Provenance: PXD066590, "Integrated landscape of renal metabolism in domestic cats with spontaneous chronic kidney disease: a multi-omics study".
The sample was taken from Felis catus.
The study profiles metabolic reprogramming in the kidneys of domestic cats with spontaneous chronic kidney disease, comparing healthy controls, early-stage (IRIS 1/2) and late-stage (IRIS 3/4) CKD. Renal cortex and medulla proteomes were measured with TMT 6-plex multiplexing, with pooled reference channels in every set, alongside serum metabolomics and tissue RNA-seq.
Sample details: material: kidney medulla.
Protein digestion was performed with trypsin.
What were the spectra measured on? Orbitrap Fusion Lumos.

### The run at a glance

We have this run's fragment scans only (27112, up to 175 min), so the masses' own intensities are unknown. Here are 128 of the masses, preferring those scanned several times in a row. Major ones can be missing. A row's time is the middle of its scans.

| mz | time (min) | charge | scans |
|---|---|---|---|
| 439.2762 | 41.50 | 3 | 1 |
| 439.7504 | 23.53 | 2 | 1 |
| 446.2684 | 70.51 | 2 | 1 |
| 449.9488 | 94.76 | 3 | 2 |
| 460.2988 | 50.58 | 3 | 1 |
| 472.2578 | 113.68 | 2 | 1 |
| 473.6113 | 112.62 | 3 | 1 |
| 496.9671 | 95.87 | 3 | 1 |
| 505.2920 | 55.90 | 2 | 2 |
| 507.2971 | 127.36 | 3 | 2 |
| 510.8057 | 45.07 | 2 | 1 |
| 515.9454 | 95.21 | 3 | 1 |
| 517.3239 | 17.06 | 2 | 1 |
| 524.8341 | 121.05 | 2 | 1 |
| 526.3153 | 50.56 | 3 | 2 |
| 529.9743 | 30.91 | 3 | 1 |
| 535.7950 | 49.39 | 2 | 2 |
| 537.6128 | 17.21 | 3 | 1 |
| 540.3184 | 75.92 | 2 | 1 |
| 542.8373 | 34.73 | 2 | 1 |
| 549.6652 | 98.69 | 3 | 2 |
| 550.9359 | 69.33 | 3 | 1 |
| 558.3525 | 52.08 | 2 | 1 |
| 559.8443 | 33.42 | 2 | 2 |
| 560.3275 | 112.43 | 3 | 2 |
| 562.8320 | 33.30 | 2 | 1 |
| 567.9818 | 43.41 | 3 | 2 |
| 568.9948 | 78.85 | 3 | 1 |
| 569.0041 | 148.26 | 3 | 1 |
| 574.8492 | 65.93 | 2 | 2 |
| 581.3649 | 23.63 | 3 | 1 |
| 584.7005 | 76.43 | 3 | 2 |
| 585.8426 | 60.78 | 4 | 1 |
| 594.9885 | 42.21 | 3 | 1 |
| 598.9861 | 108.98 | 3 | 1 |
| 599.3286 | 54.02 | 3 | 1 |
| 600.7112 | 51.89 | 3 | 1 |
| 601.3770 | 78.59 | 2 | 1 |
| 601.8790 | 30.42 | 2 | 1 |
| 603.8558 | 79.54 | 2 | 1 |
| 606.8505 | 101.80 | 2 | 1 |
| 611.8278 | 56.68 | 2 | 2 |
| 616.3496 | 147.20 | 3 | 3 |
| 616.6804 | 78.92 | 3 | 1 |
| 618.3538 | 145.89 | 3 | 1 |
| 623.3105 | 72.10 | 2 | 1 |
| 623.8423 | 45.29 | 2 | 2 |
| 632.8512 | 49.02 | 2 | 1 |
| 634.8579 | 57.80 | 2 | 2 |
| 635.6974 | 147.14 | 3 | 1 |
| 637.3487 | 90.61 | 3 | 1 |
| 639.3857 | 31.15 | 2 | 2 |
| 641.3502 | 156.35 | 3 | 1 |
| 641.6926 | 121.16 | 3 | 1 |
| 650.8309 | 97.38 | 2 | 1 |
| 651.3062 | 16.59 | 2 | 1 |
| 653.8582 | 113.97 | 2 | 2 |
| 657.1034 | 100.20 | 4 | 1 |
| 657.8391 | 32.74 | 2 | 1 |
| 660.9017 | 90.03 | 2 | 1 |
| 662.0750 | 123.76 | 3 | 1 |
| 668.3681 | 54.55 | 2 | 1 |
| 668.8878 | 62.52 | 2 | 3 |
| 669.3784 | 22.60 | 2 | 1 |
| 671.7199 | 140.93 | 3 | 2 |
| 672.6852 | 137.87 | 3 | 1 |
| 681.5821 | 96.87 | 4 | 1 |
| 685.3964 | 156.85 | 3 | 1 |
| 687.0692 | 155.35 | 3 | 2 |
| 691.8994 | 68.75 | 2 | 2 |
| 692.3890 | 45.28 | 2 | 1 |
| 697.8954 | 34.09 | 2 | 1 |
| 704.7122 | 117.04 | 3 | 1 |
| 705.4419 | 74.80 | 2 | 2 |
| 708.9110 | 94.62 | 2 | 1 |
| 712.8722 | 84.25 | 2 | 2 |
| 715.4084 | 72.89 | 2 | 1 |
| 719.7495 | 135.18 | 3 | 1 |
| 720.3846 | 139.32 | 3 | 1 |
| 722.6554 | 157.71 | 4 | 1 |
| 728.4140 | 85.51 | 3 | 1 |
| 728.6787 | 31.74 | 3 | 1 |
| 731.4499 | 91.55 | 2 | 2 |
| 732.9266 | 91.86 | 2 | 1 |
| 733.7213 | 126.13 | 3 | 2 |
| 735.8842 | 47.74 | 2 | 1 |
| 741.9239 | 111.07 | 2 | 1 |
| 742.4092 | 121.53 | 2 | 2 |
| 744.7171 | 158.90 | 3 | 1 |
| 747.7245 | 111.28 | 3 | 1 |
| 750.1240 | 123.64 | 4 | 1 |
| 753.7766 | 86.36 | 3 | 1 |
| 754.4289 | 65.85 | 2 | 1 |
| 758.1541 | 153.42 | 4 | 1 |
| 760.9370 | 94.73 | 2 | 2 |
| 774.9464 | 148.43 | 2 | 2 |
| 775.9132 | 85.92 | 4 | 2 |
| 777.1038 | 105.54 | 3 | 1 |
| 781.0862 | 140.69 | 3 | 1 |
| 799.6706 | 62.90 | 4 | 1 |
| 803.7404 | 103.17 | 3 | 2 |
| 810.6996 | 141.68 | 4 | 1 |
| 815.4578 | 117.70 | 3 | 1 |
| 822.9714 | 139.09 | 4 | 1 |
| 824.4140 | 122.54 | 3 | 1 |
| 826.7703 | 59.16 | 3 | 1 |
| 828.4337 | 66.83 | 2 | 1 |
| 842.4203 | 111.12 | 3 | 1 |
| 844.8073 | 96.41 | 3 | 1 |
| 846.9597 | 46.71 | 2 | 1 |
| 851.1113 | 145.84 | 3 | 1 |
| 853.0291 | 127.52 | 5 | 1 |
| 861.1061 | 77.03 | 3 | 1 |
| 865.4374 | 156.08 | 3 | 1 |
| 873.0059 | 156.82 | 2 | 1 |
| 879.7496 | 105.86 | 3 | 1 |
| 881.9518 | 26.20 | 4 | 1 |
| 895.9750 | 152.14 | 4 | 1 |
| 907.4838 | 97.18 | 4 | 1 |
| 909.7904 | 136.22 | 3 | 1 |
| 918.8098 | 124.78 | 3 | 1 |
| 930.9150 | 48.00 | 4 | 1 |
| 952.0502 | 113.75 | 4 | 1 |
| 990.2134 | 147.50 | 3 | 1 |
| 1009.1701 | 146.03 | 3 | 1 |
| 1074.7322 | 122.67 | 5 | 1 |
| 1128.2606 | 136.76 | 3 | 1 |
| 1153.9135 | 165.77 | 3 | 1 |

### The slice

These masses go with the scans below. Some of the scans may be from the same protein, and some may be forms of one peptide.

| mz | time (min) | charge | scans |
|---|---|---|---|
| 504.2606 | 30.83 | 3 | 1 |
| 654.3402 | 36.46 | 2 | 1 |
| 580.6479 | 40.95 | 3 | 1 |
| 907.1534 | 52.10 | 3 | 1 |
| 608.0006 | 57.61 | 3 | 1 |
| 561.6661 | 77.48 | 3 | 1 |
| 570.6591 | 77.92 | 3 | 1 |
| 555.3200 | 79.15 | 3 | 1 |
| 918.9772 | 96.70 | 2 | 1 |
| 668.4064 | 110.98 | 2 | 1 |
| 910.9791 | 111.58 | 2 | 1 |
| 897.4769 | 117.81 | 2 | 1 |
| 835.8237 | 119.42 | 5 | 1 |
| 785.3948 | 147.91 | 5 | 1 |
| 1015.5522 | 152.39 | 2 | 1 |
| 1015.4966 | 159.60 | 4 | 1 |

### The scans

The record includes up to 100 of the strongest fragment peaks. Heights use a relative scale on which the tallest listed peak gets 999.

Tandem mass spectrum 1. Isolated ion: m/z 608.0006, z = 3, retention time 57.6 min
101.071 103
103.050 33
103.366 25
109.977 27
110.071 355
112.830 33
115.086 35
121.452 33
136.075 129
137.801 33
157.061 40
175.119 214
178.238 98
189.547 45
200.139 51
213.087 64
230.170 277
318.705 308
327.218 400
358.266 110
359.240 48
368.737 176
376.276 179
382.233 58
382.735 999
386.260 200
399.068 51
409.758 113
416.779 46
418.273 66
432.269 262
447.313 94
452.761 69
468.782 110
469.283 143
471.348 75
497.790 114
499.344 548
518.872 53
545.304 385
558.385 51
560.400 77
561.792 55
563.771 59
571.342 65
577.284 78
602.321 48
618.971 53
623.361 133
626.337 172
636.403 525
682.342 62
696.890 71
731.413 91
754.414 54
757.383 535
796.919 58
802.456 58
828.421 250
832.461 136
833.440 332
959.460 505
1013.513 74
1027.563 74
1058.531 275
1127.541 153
Suggested sequence: [TMT6plex]-GVLHQVMAPDGEALR
Conf.: confident
Source protein: J domain-containing protein (DNAJC11, A0ABI8A345)
Ion assignments:
m/z 101.071: imm Q
m/z 110.071: imm H
m/z 175.119: y1
m/z 213.087: PD internal
m/z 230.170: whole tag
m/z 318.705: b4^2+
m/z 358.266: a2
m/z 359.240: y3
m/z 382.735: b5^2+
m/z 386.260: b2
m/z 432.269: b6^2+
m/z 471.348: a3
m/z 497.790: b7^2+
m/z 499.344: b3
m/z 545.304: y5
m/z 602.321: prec-NH3^3+
m/z 636.403: b4
m/z 757.383: y7
m/z 828.421: y8
m/z 959.460: y9
m/z 1058.531: y10

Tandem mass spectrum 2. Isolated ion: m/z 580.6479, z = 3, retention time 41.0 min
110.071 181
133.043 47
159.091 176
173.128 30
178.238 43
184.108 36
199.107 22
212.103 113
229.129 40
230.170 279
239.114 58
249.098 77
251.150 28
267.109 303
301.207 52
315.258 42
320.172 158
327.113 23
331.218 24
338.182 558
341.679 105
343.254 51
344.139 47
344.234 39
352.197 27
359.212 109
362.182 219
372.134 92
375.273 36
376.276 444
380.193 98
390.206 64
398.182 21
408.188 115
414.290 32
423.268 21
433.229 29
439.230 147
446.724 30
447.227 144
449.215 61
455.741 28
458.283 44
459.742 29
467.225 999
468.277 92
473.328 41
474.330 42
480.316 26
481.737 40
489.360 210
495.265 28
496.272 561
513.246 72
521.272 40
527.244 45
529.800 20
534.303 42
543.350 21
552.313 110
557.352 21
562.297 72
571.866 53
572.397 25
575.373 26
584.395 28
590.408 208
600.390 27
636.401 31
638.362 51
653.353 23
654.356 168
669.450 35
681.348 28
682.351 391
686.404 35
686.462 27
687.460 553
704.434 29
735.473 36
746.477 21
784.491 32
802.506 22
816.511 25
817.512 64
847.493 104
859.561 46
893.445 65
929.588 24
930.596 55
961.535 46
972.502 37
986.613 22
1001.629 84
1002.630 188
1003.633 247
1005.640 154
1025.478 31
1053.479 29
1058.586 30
Suggested sequence: [TMT6plex]-EHWPNC[Carbamidomethyl]PTIK[TMT6plex]
Conf.: confident
Source protein: Cathepsin B (CTSB, A0ABI7WT34)
Ion assignments:
m/z 110.071: imm H
m/z 133.043: imm C(cam)
m/z 159.091: imm W
m/z 230.170: whole tag
m/z 331.218: a1
m/z 341.679: b3^2+
m/z 344.234: y4^2+
m/z 359.212: b1
m/z 372.134: PNC[Carbamidomethyl] internal
m/z 376.276: y1
m/z 390.206: b4^2+
m/z 398.182: WPN internal
m/z 447.227: b5^2+
m/z 468.277: a2
m/z 489.360: y2
m/z 496.272: b2
m/z 527.244: b6^2+
m/z 529.800: y7^2+
m/z 572.397: y3-H2O
m/z 590.408: y3
m/z 654.356: a3
m/z 669.450: y4-H2O
m/z 682.351: b3
m/z 687.460: y4
m/z 847.493: y5
m/z 893.445: b5
m/z 961.535: y6
m/z 1025.478: a6
m/z 1053.479: b6
m/z 1058.586: y7

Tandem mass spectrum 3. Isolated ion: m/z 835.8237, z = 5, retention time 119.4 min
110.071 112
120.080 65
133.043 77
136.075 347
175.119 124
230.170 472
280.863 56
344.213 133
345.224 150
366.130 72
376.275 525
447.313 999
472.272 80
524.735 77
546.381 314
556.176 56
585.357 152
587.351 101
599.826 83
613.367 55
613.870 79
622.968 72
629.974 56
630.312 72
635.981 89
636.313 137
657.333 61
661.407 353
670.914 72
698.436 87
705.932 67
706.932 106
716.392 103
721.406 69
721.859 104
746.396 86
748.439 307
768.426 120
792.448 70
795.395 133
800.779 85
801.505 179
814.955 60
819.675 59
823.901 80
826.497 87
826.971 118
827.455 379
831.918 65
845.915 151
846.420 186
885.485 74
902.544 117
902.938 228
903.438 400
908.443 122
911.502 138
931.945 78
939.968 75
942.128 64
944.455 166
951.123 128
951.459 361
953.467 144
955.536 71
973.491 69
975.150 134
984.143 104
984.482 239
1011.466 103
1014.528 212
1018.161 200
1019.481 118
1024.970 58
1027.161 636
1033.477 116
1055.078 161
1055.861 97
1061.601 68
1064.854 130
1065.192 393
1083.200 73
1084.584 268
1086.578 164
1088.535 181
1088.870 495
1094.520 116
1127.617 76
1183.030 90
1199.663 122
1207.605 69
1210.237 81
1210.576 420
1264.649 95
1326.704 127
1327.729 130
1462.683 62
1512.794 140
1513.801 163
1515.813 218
Suggested sequence: [TMT6plex]-YLTNAYSRDEFTNTC[Carbamidomethyl]PSDK[TMT6plex]EVEIAYSDVAK[TMT6plex] at M+1
Conf.: confident
Source protein: Chloride intracellular channel protein (CLIC4, A0ABI8AD37)
Ion assignments:
m/z 120.080: imm F
m/z 133.043: imm C(cam)
m/z 136.075: imm Y
m/z 230.170: whole tag
m/z 366.130: YSD internal
m/z 376.275: y1
m/z 447.313: y2
m/z 546.381: y3
m/z 599.826: b8^2+
m/z 657.333: b9^2+
m/z 661.407: y4
m/z 721.406: b4
m/z 721.859: b10^2+
m/z 748.439: y5
m/z 792.448: b5
m/z 795.395: b11^2+
m/z 845.915: b12^2+
m/z 846.420: b12^2+ M+1
m/z 885.485: PSDK[TMT6plex]EV internal
m/z 902.938: b13^2+
m/z 903.438: b13^2+ M+1
m/z 911.502: y6
m/z 944.455: b14-H2O^2+
m/z 951.123: b20^3+
m/z 951.459: b20^3+ M+1
m/z 953.467: b14^2+
m/z 984.143: b21^3+
m/z 984.482: b21^3+ M+1
m/z 1024.970: b15-NH3^2+
m/z 1027.161: b22^3+
m/z 1033.477: b15^2+
m/z 1055.078: y15^2+
m/z 1064.854: b23^3+
m/z 1065.192: b23^3+ M+1
m/z 1088.535: b24^3+
m/z 1088.870: b24^3+ M+1
m/z 1183.030: b18^2+
m/z 1210.237: b27^3+
m/z 1210.576: b27^3+ M+1

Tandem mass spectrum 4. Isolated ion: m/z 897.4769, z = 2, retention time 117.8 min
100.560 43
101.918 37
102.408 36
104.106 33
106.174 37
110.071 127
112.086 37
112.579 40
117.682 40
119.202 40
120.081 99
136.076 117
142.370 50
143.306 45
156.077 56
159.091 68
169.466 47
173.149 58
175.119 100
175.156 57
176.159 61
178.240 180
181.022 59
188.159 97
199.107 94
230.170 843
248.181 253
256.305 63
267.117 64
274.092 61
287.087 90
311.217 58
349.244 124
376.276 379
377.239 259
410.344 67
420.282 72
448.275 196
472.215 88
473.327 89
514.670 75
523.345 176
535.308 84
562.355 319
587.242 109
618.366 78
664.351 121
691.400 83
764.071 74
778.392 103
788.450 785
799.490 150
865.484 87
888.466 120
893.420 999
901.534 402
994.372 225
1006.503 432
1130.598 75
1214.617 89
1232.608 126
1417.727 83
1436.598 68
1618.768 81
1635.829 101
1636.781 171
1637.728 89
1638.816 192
Suggested sequence: [TMT6plex]-FASENDLPEWK[TMT6plex]
Conf.: confident
Source protein: RanBD1 domain-containing protein (RANBP1, A0ABI7Z8W5)
Ion assignments:
m/z 120.081: imm F
m/z 159.091: imm W
m/z 230.170: whole tag
m/z 349.244: a1
m/z 376.276: y1
m/z 377.239: b1
m/z 420.282: a2
m/z 448.275: b2
m/z 535.308: b3
m/z 562.355: y2
m/z 664.351: b4
m/z 691.400: y3
m/z 778.392: b5
m/z 788.450: y4
m/z 888.466: prec-H2O^2+
m/z 893.420: b6
m/z 901.534: y5
m/z 1006.503: b7
m/z 1130.598: y7
m/z 1232.608: b9
m/z 1417.727: y10

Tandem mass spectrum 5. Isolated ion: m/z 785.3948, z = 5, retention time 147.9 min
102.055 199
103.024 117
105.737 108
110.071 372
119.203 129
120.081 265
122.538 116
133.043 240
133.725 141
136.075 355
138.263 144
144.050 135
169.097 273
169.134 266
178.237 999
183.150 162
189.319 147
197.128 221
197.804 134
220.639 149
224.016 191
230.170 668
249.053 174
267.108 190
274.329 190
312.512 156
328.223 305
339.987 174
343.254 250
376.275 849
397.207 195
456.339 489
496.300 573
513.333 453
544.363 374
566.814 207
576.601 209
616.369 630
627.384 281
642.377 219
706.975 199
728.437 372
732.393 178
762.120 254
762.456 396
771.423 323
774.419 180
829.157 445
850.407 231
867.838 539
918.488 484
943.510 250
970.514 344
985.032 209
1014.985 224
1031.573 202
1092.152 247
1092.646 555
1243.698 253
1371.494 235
Suggested sequence: not identified

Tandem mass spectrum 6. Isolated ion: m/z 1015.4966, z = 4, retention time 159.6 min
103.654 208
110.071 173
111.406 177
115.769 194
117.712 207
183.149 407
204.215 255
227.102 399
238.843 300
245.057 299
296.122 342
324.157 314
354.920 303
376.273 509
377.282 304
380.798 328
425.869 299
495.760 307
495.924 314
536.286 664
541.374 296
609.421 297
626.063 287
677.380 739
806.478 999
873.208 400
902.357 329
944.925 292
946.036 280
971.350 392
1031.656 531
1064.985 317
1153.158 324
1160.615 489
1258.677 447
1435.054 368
Suggested sequence: unknown

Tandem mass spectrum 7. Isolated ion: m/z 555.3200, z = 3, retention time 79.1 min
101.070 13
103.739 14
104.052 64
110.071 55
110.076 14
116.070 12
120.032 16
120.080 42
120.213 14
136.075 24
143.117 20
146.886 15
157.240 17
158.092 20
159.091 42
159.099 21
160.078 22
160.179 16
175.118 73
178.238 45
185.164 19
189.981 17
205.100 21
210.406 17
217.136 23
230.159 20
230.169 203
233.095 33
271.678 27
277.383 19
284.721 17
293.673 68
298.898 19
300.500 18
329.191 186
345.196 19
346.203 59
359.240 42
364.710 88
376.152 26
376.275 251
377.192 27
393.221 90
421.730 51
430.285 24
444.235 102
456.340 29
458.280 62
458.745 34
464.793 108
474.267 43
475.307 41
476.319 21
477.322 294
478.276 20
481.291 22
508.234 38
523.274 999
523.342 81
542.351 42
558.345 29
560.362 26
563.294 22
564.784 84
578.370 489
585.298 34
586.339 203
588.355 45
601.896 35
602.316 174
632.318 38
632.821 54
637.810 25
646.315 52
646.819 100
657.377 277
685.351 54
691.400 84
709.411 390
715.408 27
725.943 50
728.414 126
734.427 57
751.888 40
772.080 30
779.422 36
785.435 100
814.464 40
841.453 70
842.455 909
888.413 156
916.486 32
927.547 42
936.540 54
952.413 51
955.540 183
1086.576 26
Suggested sequence: [TMT6plex]-DIQAAGGIMTTK[TMT6plex]
Conf.: confident
Source protein: Glutathione hydrolase (GGT1, A0ABI7Z0N0)
Ion assignments:
m/z 101.070: imm Q
m/z 104.052: imm M
m/z 205.100: MT-CO internal
m/z 230.159: y2-H2O^2+
m/z 230.169: whole tag
m/z 233.095: MT internal
m/z 345.196: b1
m/z 346.203: y4-H2O^2+
m/z 376.275: y1
m/z 430.285: a2
m/z 458.280: b2
m/z 477.322: y2
m/z 558.345: a3
m/z 560.362: y3-H2O
m/z 578.370: y3
m/z 586.339: b3
m/z 657.377: b4
m/z 691.400: y4-H2O
m/z 709.411: y4
m/z 728.414: b5
m/z 785.435: b6
m/z 814.464: a7
m/z 842.455: b7
m/z 927.547: a8
m/z 936.540: y7
m/z 955.540: b8
m/z 1086.576: b9

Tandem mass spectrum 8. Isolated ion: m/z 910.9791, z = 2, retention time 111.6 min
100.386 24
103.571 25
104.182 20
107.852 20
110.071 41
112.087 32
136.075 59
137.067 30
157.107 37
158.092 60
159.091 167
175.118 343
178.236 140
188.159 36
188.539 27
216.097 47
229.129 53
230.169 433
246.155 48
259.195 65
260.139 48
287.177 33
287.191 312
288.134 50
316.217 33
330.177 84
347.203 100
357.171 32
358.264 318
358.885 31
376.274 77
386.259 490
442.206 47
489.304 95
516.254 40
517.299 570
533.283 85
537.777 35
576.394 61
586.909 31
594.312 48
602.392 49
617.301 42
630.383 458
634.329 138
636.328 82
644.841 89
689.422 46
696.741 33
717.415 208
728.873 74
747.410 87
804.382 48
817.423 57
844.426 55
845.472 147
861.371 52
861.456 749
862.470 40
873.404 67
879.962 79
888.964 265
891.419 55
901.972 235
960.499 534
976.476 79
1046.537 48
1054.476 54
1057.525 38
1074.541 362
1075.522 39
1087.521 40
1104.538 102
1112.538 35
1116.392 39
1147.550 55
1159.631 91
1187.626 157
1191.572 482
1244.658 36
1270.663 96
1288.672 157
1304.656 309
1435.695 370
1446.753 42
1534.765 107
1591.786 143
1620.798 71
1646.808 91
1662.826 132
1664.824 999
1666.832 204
Suggested sequence: [TMT6plex]-GVMLSQDNITWTAR
Conf.: confident
Source protein: Long-chain-fatty-acid--CoA ligase ACSBG1 (ACSBG1, A0ABI7Z3X1)
Ion assignments:
m/z 112.087: imm R-NH3
m/z 157.107: y1-H2O
m/z 158.092: y1-NH3
m/z 159.091: imm W
m/z 175.118: y1
m/z 216.097: SQ internal
m/z 229.129: y2-NH3
m/z 230.169: whole tag
m/z 246.155: y2
m/z 259.195: a1
m/z 260.139: TW-CO internal
m/z 287.191: b1
m/z 288.134: TW internal
m/z 330.177: y3-NH3
m/z 347.203: y3
m/z 358.264: a2
m/z 386.259: b2
m/z 489.304: a3
m/z 516.254: y4-NH3
m/z 517.299: b3
m/z 533.283: y4
m/z 602.392: a4
m/z 617.301: y5-NH3
m/z 630.383: b4
m/z 634.329: y5
m/z 689.422: a5
m/z 717.415: b5
m/z 747.410: y6
m/z 844.426: y7-NH3
m/z 845.472: b6
m/z 861.456: y7
m/z 901.972: prec-H2O^2+
m/z 960.499: b7
m/z 976.476: y8
m/z 1057.525: b8-NH3
m/z 1074.541: b8
m/z 1087.521: y9-NH3
m/z 1104.538: y9
m/z 1159.631: a9
m/z 1187.626: b9
m/z 1191.572: y10
m/z 1270.663: b10-H2O
m/z 1288.672: b10
m/z 1304.656: y11
m/z 1435.695: y12
m/z 1534.765: y13

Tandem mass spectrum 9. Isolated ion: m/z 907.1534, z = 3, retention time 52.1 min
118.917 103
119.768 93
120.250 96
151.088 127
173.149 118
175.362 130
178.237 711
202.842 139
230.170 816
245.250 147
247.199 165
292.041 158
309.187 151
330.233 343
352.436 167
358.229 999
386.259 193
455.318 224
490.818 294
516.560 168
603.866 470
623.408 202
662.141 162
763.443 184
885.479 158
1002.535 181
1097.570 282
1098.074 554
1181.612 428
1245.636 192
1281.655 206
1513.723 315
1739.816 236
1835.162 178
Suggested sequence: [TMT6plex]-QPAPK[TMT6plex]PEPSYSEYASVQVQR
Conf.: fairly confident
Source protein: Ig-like domain-containing protein (SIRPA, A0ABI8ALJ4)
Ion assignments:
m/z 230.170: whole tag
m/z 330.233: a1
m/z 358.229: b1
m/z 455.318: PK[TMT6plex] internal
m/z 490.818: b5^2+
m/z 603.866: b7^2+
m/z 623.408: PAPK[TMT6plex] internal
m/z 885.479: b12^2+
m/z 1002.535: b14^2+
m/z 1097.570: y17^2+
m/z 1098.074: y17^2+ M+1
m/z 1181.612: y19^2+
m/z 1513.723: y13
m/z 1739.816: y15

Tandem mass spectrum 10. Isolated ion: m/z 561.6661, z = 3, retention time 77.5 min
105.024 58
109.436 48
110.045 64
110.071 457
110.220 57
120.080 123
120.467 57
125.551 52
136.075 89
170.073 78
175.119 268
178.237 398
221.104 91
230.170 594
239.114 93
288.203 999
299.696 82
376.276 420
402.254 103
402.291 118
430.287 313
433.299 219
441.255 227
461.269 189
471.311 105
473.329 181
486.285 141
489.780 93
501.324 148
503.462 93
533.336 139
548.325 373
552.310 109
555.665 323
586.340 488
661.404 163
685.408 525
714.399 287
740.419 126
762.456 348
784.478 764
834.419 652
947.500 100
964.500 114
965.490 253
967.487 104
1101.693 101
Suggested sequence: [TMT6plex]-QLDVVHTLDGK[TMT6plex]
Conf.: confident
Source protein: E3 UFM1-protein ligase 1 (UFL1, A0ABI7WWD3)
Ion assignments:
m/z 110.071: imm H
m/z 221.104: HT-H2O internal
m/z 230.170: whole tag
m/z 239.114: HT internal
m/z 376.276: y1
m/z 433.299: y2
m/z 441.255: y6-H2O^2+
m/z 461.269: b6^2+
m/z 471.311: b2
m/z 548.325: y3
m/z 555.665: prec-H2O^3+
m/z 586.340: b3
m/z 661.404: y4
m/z 685.408: b4
m/z 762.456: y5
m/z 784.478: b5

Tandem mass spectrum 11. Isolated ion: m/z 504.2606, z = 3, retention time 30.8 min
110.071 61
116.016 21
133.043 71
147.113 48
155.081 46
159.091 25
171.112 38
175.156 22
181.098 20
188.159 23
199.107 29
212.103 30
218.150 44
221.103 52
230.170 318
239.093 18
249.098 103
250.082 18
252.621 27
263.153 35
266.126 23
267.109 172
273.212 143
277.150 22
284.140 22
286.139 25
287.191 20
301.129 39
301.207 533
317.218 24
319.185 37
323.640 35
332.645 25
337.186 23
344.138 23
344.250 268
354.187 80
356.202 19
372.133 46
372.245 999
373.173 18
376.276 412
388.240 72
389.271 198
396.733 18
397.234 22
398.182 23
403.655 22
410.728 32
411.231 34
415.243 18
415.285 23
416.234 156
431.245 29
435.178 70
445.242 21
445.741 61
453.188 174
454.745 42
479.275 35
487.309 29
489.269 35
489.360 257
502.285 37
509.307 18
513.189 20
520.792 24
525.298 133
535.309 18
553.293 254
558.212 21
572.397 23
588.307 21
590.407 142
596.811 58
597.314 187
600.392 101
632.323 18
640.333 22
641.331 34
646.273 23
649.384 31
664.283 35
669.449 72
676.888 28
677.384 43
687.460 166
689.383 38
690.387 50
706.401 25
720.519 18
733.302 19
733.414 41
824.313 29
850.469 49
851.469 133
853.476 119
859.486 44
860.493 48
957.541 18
Compared with scan 2, this peptide measures about 229.16 Da lighter. The peaks in common include that scan's y1, y2, y3 and y4. Moved by the same mass, divided by the ion's charge: that scan's b2 to 267.109, b3 to 453.188, b5 to 664.283, b5^2+ to 332.645, b6 to 824.313.
Suggested sequence: EHWPNC[Carbamidomethyl]PTIK[TMT6plex]
Conf.: confident
Source protein: Cathepsin B (CTSB, A0ABI7WT34)
Ion assignments:
m/z 110.071: imm H
m/z 133.043: imm C(cam)
m/z 159.091: imm W
m/z 230.170: whole tag
m/z 249.098: b2-H2O
m/z 267.109: b2
m/z 287.191: y3-NH3^2+
m/z 323.640: b5-H2O^2+
m/z 332.645: b5^2+
m/z 372.133: PNC[Carbamidomethyl] internal
m/z 376.276: y1
m/z 398.182: WPN internal
m/z 403.655: b6-H2O^2+
m/z 415.243: y5-H2O^2+
m/z 435.178: b3-H2O
m/z 453.188: b3
m/z 489.360: y2
m/z 520.792: y7-H2O^2+
m/z 558.212: WPNC[Carbamidomethyl] internal
m/z 572.397: y3-H2O
m/z 590.407: y3
m/z 646.273: b5-H2O
m/z 664.283: b5
m/z 669.449: y4-H2O
m/z 687.460: y4
m/z 824.313: b6

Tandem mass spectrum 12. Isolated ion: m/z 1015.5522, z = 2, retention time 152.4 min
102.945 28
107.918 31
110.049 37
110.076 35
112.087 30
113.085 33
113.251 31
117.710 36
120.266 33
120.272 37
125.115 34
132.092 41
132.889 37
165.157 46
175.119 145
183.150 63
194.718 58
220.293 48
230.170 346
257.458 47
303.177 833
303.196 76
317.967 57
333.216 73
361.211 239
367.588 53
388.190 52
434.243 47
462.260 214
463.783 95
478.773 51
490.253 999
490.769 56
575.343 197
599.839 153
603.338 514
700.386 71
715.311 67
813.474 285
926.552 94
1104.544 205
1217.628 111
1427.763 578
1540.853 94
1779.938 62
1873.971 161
Suggested sequence: [TMT6plex]-MELPIISNAMLIGDQR
Conf.: confident
Source protein: Long-chain-fatty-acid--CoA ligase ACSBG1 (ACSBG1, A0ABI7Z3X1)
Ion assignments:
m/z 112.087: imm R-NH3
m/z 175.119: y1
m/z 230.170: whole tag
m/z 303.177: y2
m/z 333.216: a1
m/z 361.211: b1
m/z 462.260: a2
m/z 490.253: b2
m/z 575.343: a3
m/z 603.338: b3
m/z 700.386: b4
m/z 813.474: b5
m/z 926.552: b6
m/z 1104.544: y10
m/z 1217.628: y11
m/z 1427.763: y13
m/z 1540.853: y14

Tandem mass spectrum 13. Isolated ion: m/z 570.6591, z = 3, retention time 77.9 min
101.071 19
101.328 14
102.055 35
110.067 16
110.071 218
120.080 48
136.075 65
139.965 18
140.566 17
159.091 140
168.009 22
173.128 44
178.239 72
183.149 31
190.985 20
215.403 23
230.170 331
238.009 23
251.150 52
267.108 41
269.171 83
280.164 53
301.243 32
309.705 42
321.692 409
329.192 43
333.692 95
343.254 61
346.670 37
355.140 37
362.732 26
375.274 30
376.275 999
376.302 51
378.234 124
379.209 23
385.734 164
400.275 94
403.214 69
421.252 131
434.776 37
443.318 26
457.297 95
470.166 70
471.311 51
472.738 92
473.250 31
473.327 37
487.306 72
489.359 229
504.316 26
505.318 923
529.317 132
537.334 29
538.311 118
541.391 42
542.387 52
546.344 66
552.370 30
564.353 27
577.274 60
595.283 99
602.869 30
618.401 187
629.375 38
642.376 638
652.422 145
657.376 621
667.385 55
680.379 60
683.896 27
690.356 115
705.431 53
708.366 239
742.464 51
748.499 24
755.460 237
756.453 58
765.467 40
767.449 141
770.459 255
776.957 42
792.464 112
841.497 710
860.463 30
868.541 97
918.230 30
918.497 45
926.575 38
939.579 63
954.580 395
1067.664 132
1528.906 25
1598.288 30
Suggested sequence: ESLGHALPLSSLEK[TMT6plex]
Conf.: confident
Source protein: Long-chain-fatty-acid--CoA ligase ACSBG1 (ACSBG1, A0ABI7Z3X1)
Ion assignments:
m/z 102.055: a1
m/z 110.071: imm H
m/z 230.170: whole tag
m/z 309.705: y3^2+
m/z 376.275: y1
m/z 379.209: LGHA internal
m/z 403.214: b8^2+
m/z 487.306: y2-H2O
m/z 505.318: y2
m/z 577.274: b6-H2O
m/z 595.283: b6
m/z 618.401: y3
m/z 690.356: b7-H2O
m/z 705.431: y4
m/z 708.366: b7
m/z 792.464: y5
m/z 918.497: b9

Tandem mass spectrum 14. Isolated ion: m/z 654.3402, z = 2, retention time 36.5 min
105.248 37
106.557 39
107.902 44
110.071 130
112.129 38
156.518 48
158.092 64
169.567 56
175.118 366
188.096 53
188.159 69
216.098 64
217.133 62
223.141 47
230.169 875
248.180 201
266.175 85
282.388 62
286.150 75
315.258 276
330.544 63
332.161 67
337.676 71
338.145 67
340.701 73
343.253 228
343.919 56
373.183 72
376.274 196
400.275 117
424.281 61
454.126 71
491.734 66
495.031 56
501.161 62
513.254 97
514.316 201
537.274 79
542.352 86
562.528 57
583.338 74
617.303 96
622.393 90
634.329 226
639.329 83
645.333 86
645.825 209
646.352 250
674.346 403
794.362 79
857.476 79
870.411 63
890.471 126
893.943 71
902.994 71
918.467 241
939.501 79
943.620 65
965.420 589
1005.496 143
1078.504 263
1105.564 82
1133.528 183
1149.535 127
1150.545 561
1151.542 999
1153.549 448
Suggested sequence: [TMT6plex]-IGNC[Carbamidomethyl]PFSQR
Conf.: confident
Source protein: Chloride intracellular channel protein (CLIC4, A0ABI8AD37)
Ion assignments:
m/z 158.092: y1-NH3
m/z 175.118: y1
m/z 230.169: whole tag
m/z 286.150: y2-NH3
m/z 315.258: a1
m/z 332.161: PFS internal
m/z 343.253: b1
m/z 373.183: y3-NH3
m/z 400.275: b2
m/z 514.316: b3
m/z 537.274: y4
m/z 617.303: y5-NH3
m/z 634.329: y5
m/z 645.333: prec-H2O^2+
m/z 645.825: prec-NH3^2+
m/z 646.352: a4
m/z 674.346: b4
m/z 794.362: y6
m/z 890.471: a6
m/z 918.467: b6
m/z 965.420: y8
m/z 1005.496: b7

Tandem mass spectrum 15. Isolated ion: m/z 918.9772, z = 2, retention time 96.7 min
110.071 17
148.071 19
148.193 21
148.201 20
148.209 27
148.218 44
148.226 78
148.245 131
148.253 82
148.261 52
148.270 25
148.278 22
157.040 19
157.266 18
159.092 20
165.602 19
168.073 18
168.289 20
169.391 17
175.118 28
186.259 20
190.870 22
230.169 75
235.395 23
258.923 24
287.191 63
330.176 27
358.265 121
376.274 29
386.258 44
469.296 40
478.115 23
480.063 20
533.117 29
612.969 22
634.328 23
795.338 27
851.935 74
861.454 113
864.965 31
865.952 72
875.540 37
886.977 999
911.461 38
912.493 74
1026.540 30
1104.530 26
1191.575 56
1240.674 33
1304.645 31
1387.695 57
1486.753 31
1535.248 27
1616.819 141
Relative to scan 8, this peptide measures about 16.00 Da heavier. Shared peaks include that scan's b1, b2, y1, y5, y9, y10 and y11. Shifted by that mass: that scan's b6 to 861.454.
Suggested sequence: [TMT6plex]-GVM[Oxidation]LSQDNITWTAR
Conf.: confident
Source protein: Long-chain-fatty-acid--CoA ligase ACSBG1 (ACSBG1, A0ABI7Z3X1)
Ion assignments:
m/z 159.092: imm W
m/z 175.118: y1
m/z 230.169: whole tag
m/z 287.191: b1
m/z 330.176: y3-NH3
m/z 358.265: a2
m/z 386.258: b2
m/z 469.296: b3-CH4SO
m/z 634.328: y5
m/z 861.454: b6
m/z 886.977: prec-CH4SO^2+
m/z 912.493: b7-CH4SO
m/z 1026.540: b8-CH4SO
m/z 1104.530: y9
m/z 1191.575: y10
m/z 1240.674: b10-CH4SO
m/z 1304.645: y11
m/z 1387.695: y12-CH4SO
m/z 1486.753: y13-CH4SO

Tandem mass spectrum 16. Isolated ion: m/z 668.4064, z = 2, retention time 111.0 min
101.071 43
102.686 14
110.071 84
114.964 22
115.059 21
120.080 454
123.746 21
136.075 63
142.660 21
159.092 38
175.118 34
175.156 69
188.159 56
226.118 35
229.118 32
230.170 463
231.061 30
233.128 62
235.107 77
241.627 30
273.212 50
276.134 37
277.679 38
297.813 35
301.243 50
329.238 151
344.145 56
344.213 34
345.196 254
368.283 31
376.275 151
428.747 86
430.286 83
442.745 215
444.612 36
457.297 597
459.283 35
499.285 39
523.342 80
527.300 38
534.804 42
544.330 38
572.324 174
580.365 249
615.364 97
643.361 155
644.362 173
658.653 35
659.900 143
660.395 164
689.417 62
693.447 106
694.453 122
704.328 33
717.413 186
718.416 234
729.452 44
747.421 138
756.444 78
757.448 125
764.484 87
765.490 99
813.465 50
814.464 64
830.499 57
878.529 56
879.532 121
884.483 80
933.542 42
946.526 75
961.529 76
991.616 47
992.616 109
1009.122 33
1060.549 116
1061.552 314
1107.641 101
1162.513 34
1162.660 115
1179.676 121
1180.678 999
Suggested sequence: [TMT6plex]-DLNALGFK[TMT6plex]
Conf.: confident
Source protein: Long-chain-fatty-acid--CoA ligase ACSBG1 (ACSBG1, A0ABI7Z3X1)
Ion assignments:
m/z 120.080: imm F
m/z 230.170: whole tag
m/z 345.196: b1
m/z 376.275: y1
m/z 430.286: a2
m/z 523.342: y2
m/z 544.330: a3
m/z 572.324: b3
m/z 580.365: y3
m/z 615.364: a4
m/z 643.361: b4
m/z 693.447: y4
m/z 756.444: b5
m/z 764.484: y5
m/z 813.465: b6
m/z 878.529: y6
m/z 991.616: y7

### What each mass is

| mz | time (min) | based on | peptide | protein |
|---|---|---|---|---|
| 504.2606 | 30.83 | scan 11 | EHWPNC[Carbamidomethyl]PTIK[TMT6plex] | CTSB |
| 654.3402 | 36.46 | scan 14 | [TMT6plex]-IGNC[Carbamidomethyl]PFSQR | CLIC4 |
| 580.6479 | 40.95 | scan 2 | [TMT6plex]-EHWPNC[Carbamidomethyl]PTIK[TMT6plex] | CTSB |
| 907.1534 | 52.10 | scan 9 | [TMT6plex]-QPAPK[TMT6plex]PEPSYSEYASVQVQR | SIRPA |
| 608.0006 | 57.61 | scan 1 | [TMT6plex]-GVLHQVMAPDGEALR | DNAJC11 |
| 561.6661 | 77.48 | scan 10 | [TMT6plex]-QLDVVHTLDGK[TMT6plex] | UFL1 |
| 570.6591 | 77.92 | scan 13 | ESLGHALPLSSLEK[TMT6plex] | ACSBG1 |
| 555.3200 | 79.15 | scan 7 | [TMT6plex]-DIQAAGGIMTTK[TMT6plex] | GGT1 |
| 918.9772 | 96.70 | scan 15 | [TMT6plex]-GVM[Oxidation]LSQDNITWTAR | ACSBG1 |
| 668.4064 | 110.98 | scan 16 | [TMT6plex]-DLNALGFK[TMT6plex] | ACSBG1 |
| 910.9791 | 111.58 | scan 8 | [TMT6plex]-GVMLSQDNITWTAR | ACSBG1 |
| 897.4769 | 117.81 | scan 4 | [TMT6plex]-FASENDLPEWK[TMT6plex] | RANBP1 |
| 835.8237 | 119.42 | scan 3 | [TMT6plex]-YLTNAYSRDEFTNTC[Carbamidomethyl]PSDK[TMT6plex]EVEIAYSDVAK[TMT6plex] at M+1 | CLIC4 |
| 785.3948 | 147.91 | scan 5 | not assigned | - |
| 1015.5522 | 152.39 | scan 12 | [TMT6plex]-MELPIISNAMLIGDQR | ACSBG1 |
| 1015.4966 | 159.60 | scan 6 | not assigned | - |

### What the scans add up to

- Scans 3 and 14: 2 peptides of Chloride intracellular channel protein (CLIC4, A0ABI8AD37). These scans cover residues 32-40 and 220-249 of its 253 residues.
- Scans 8, 12, 13, 15 and 16: 4 peptides of Long-chain-fatty-acid--CoA ligase ACSBG1 (ACSBG1, A0ABI7Z3X1). These scans cover residues 123-136, 186-193, 359-372 and 657-672 of its 792 residues.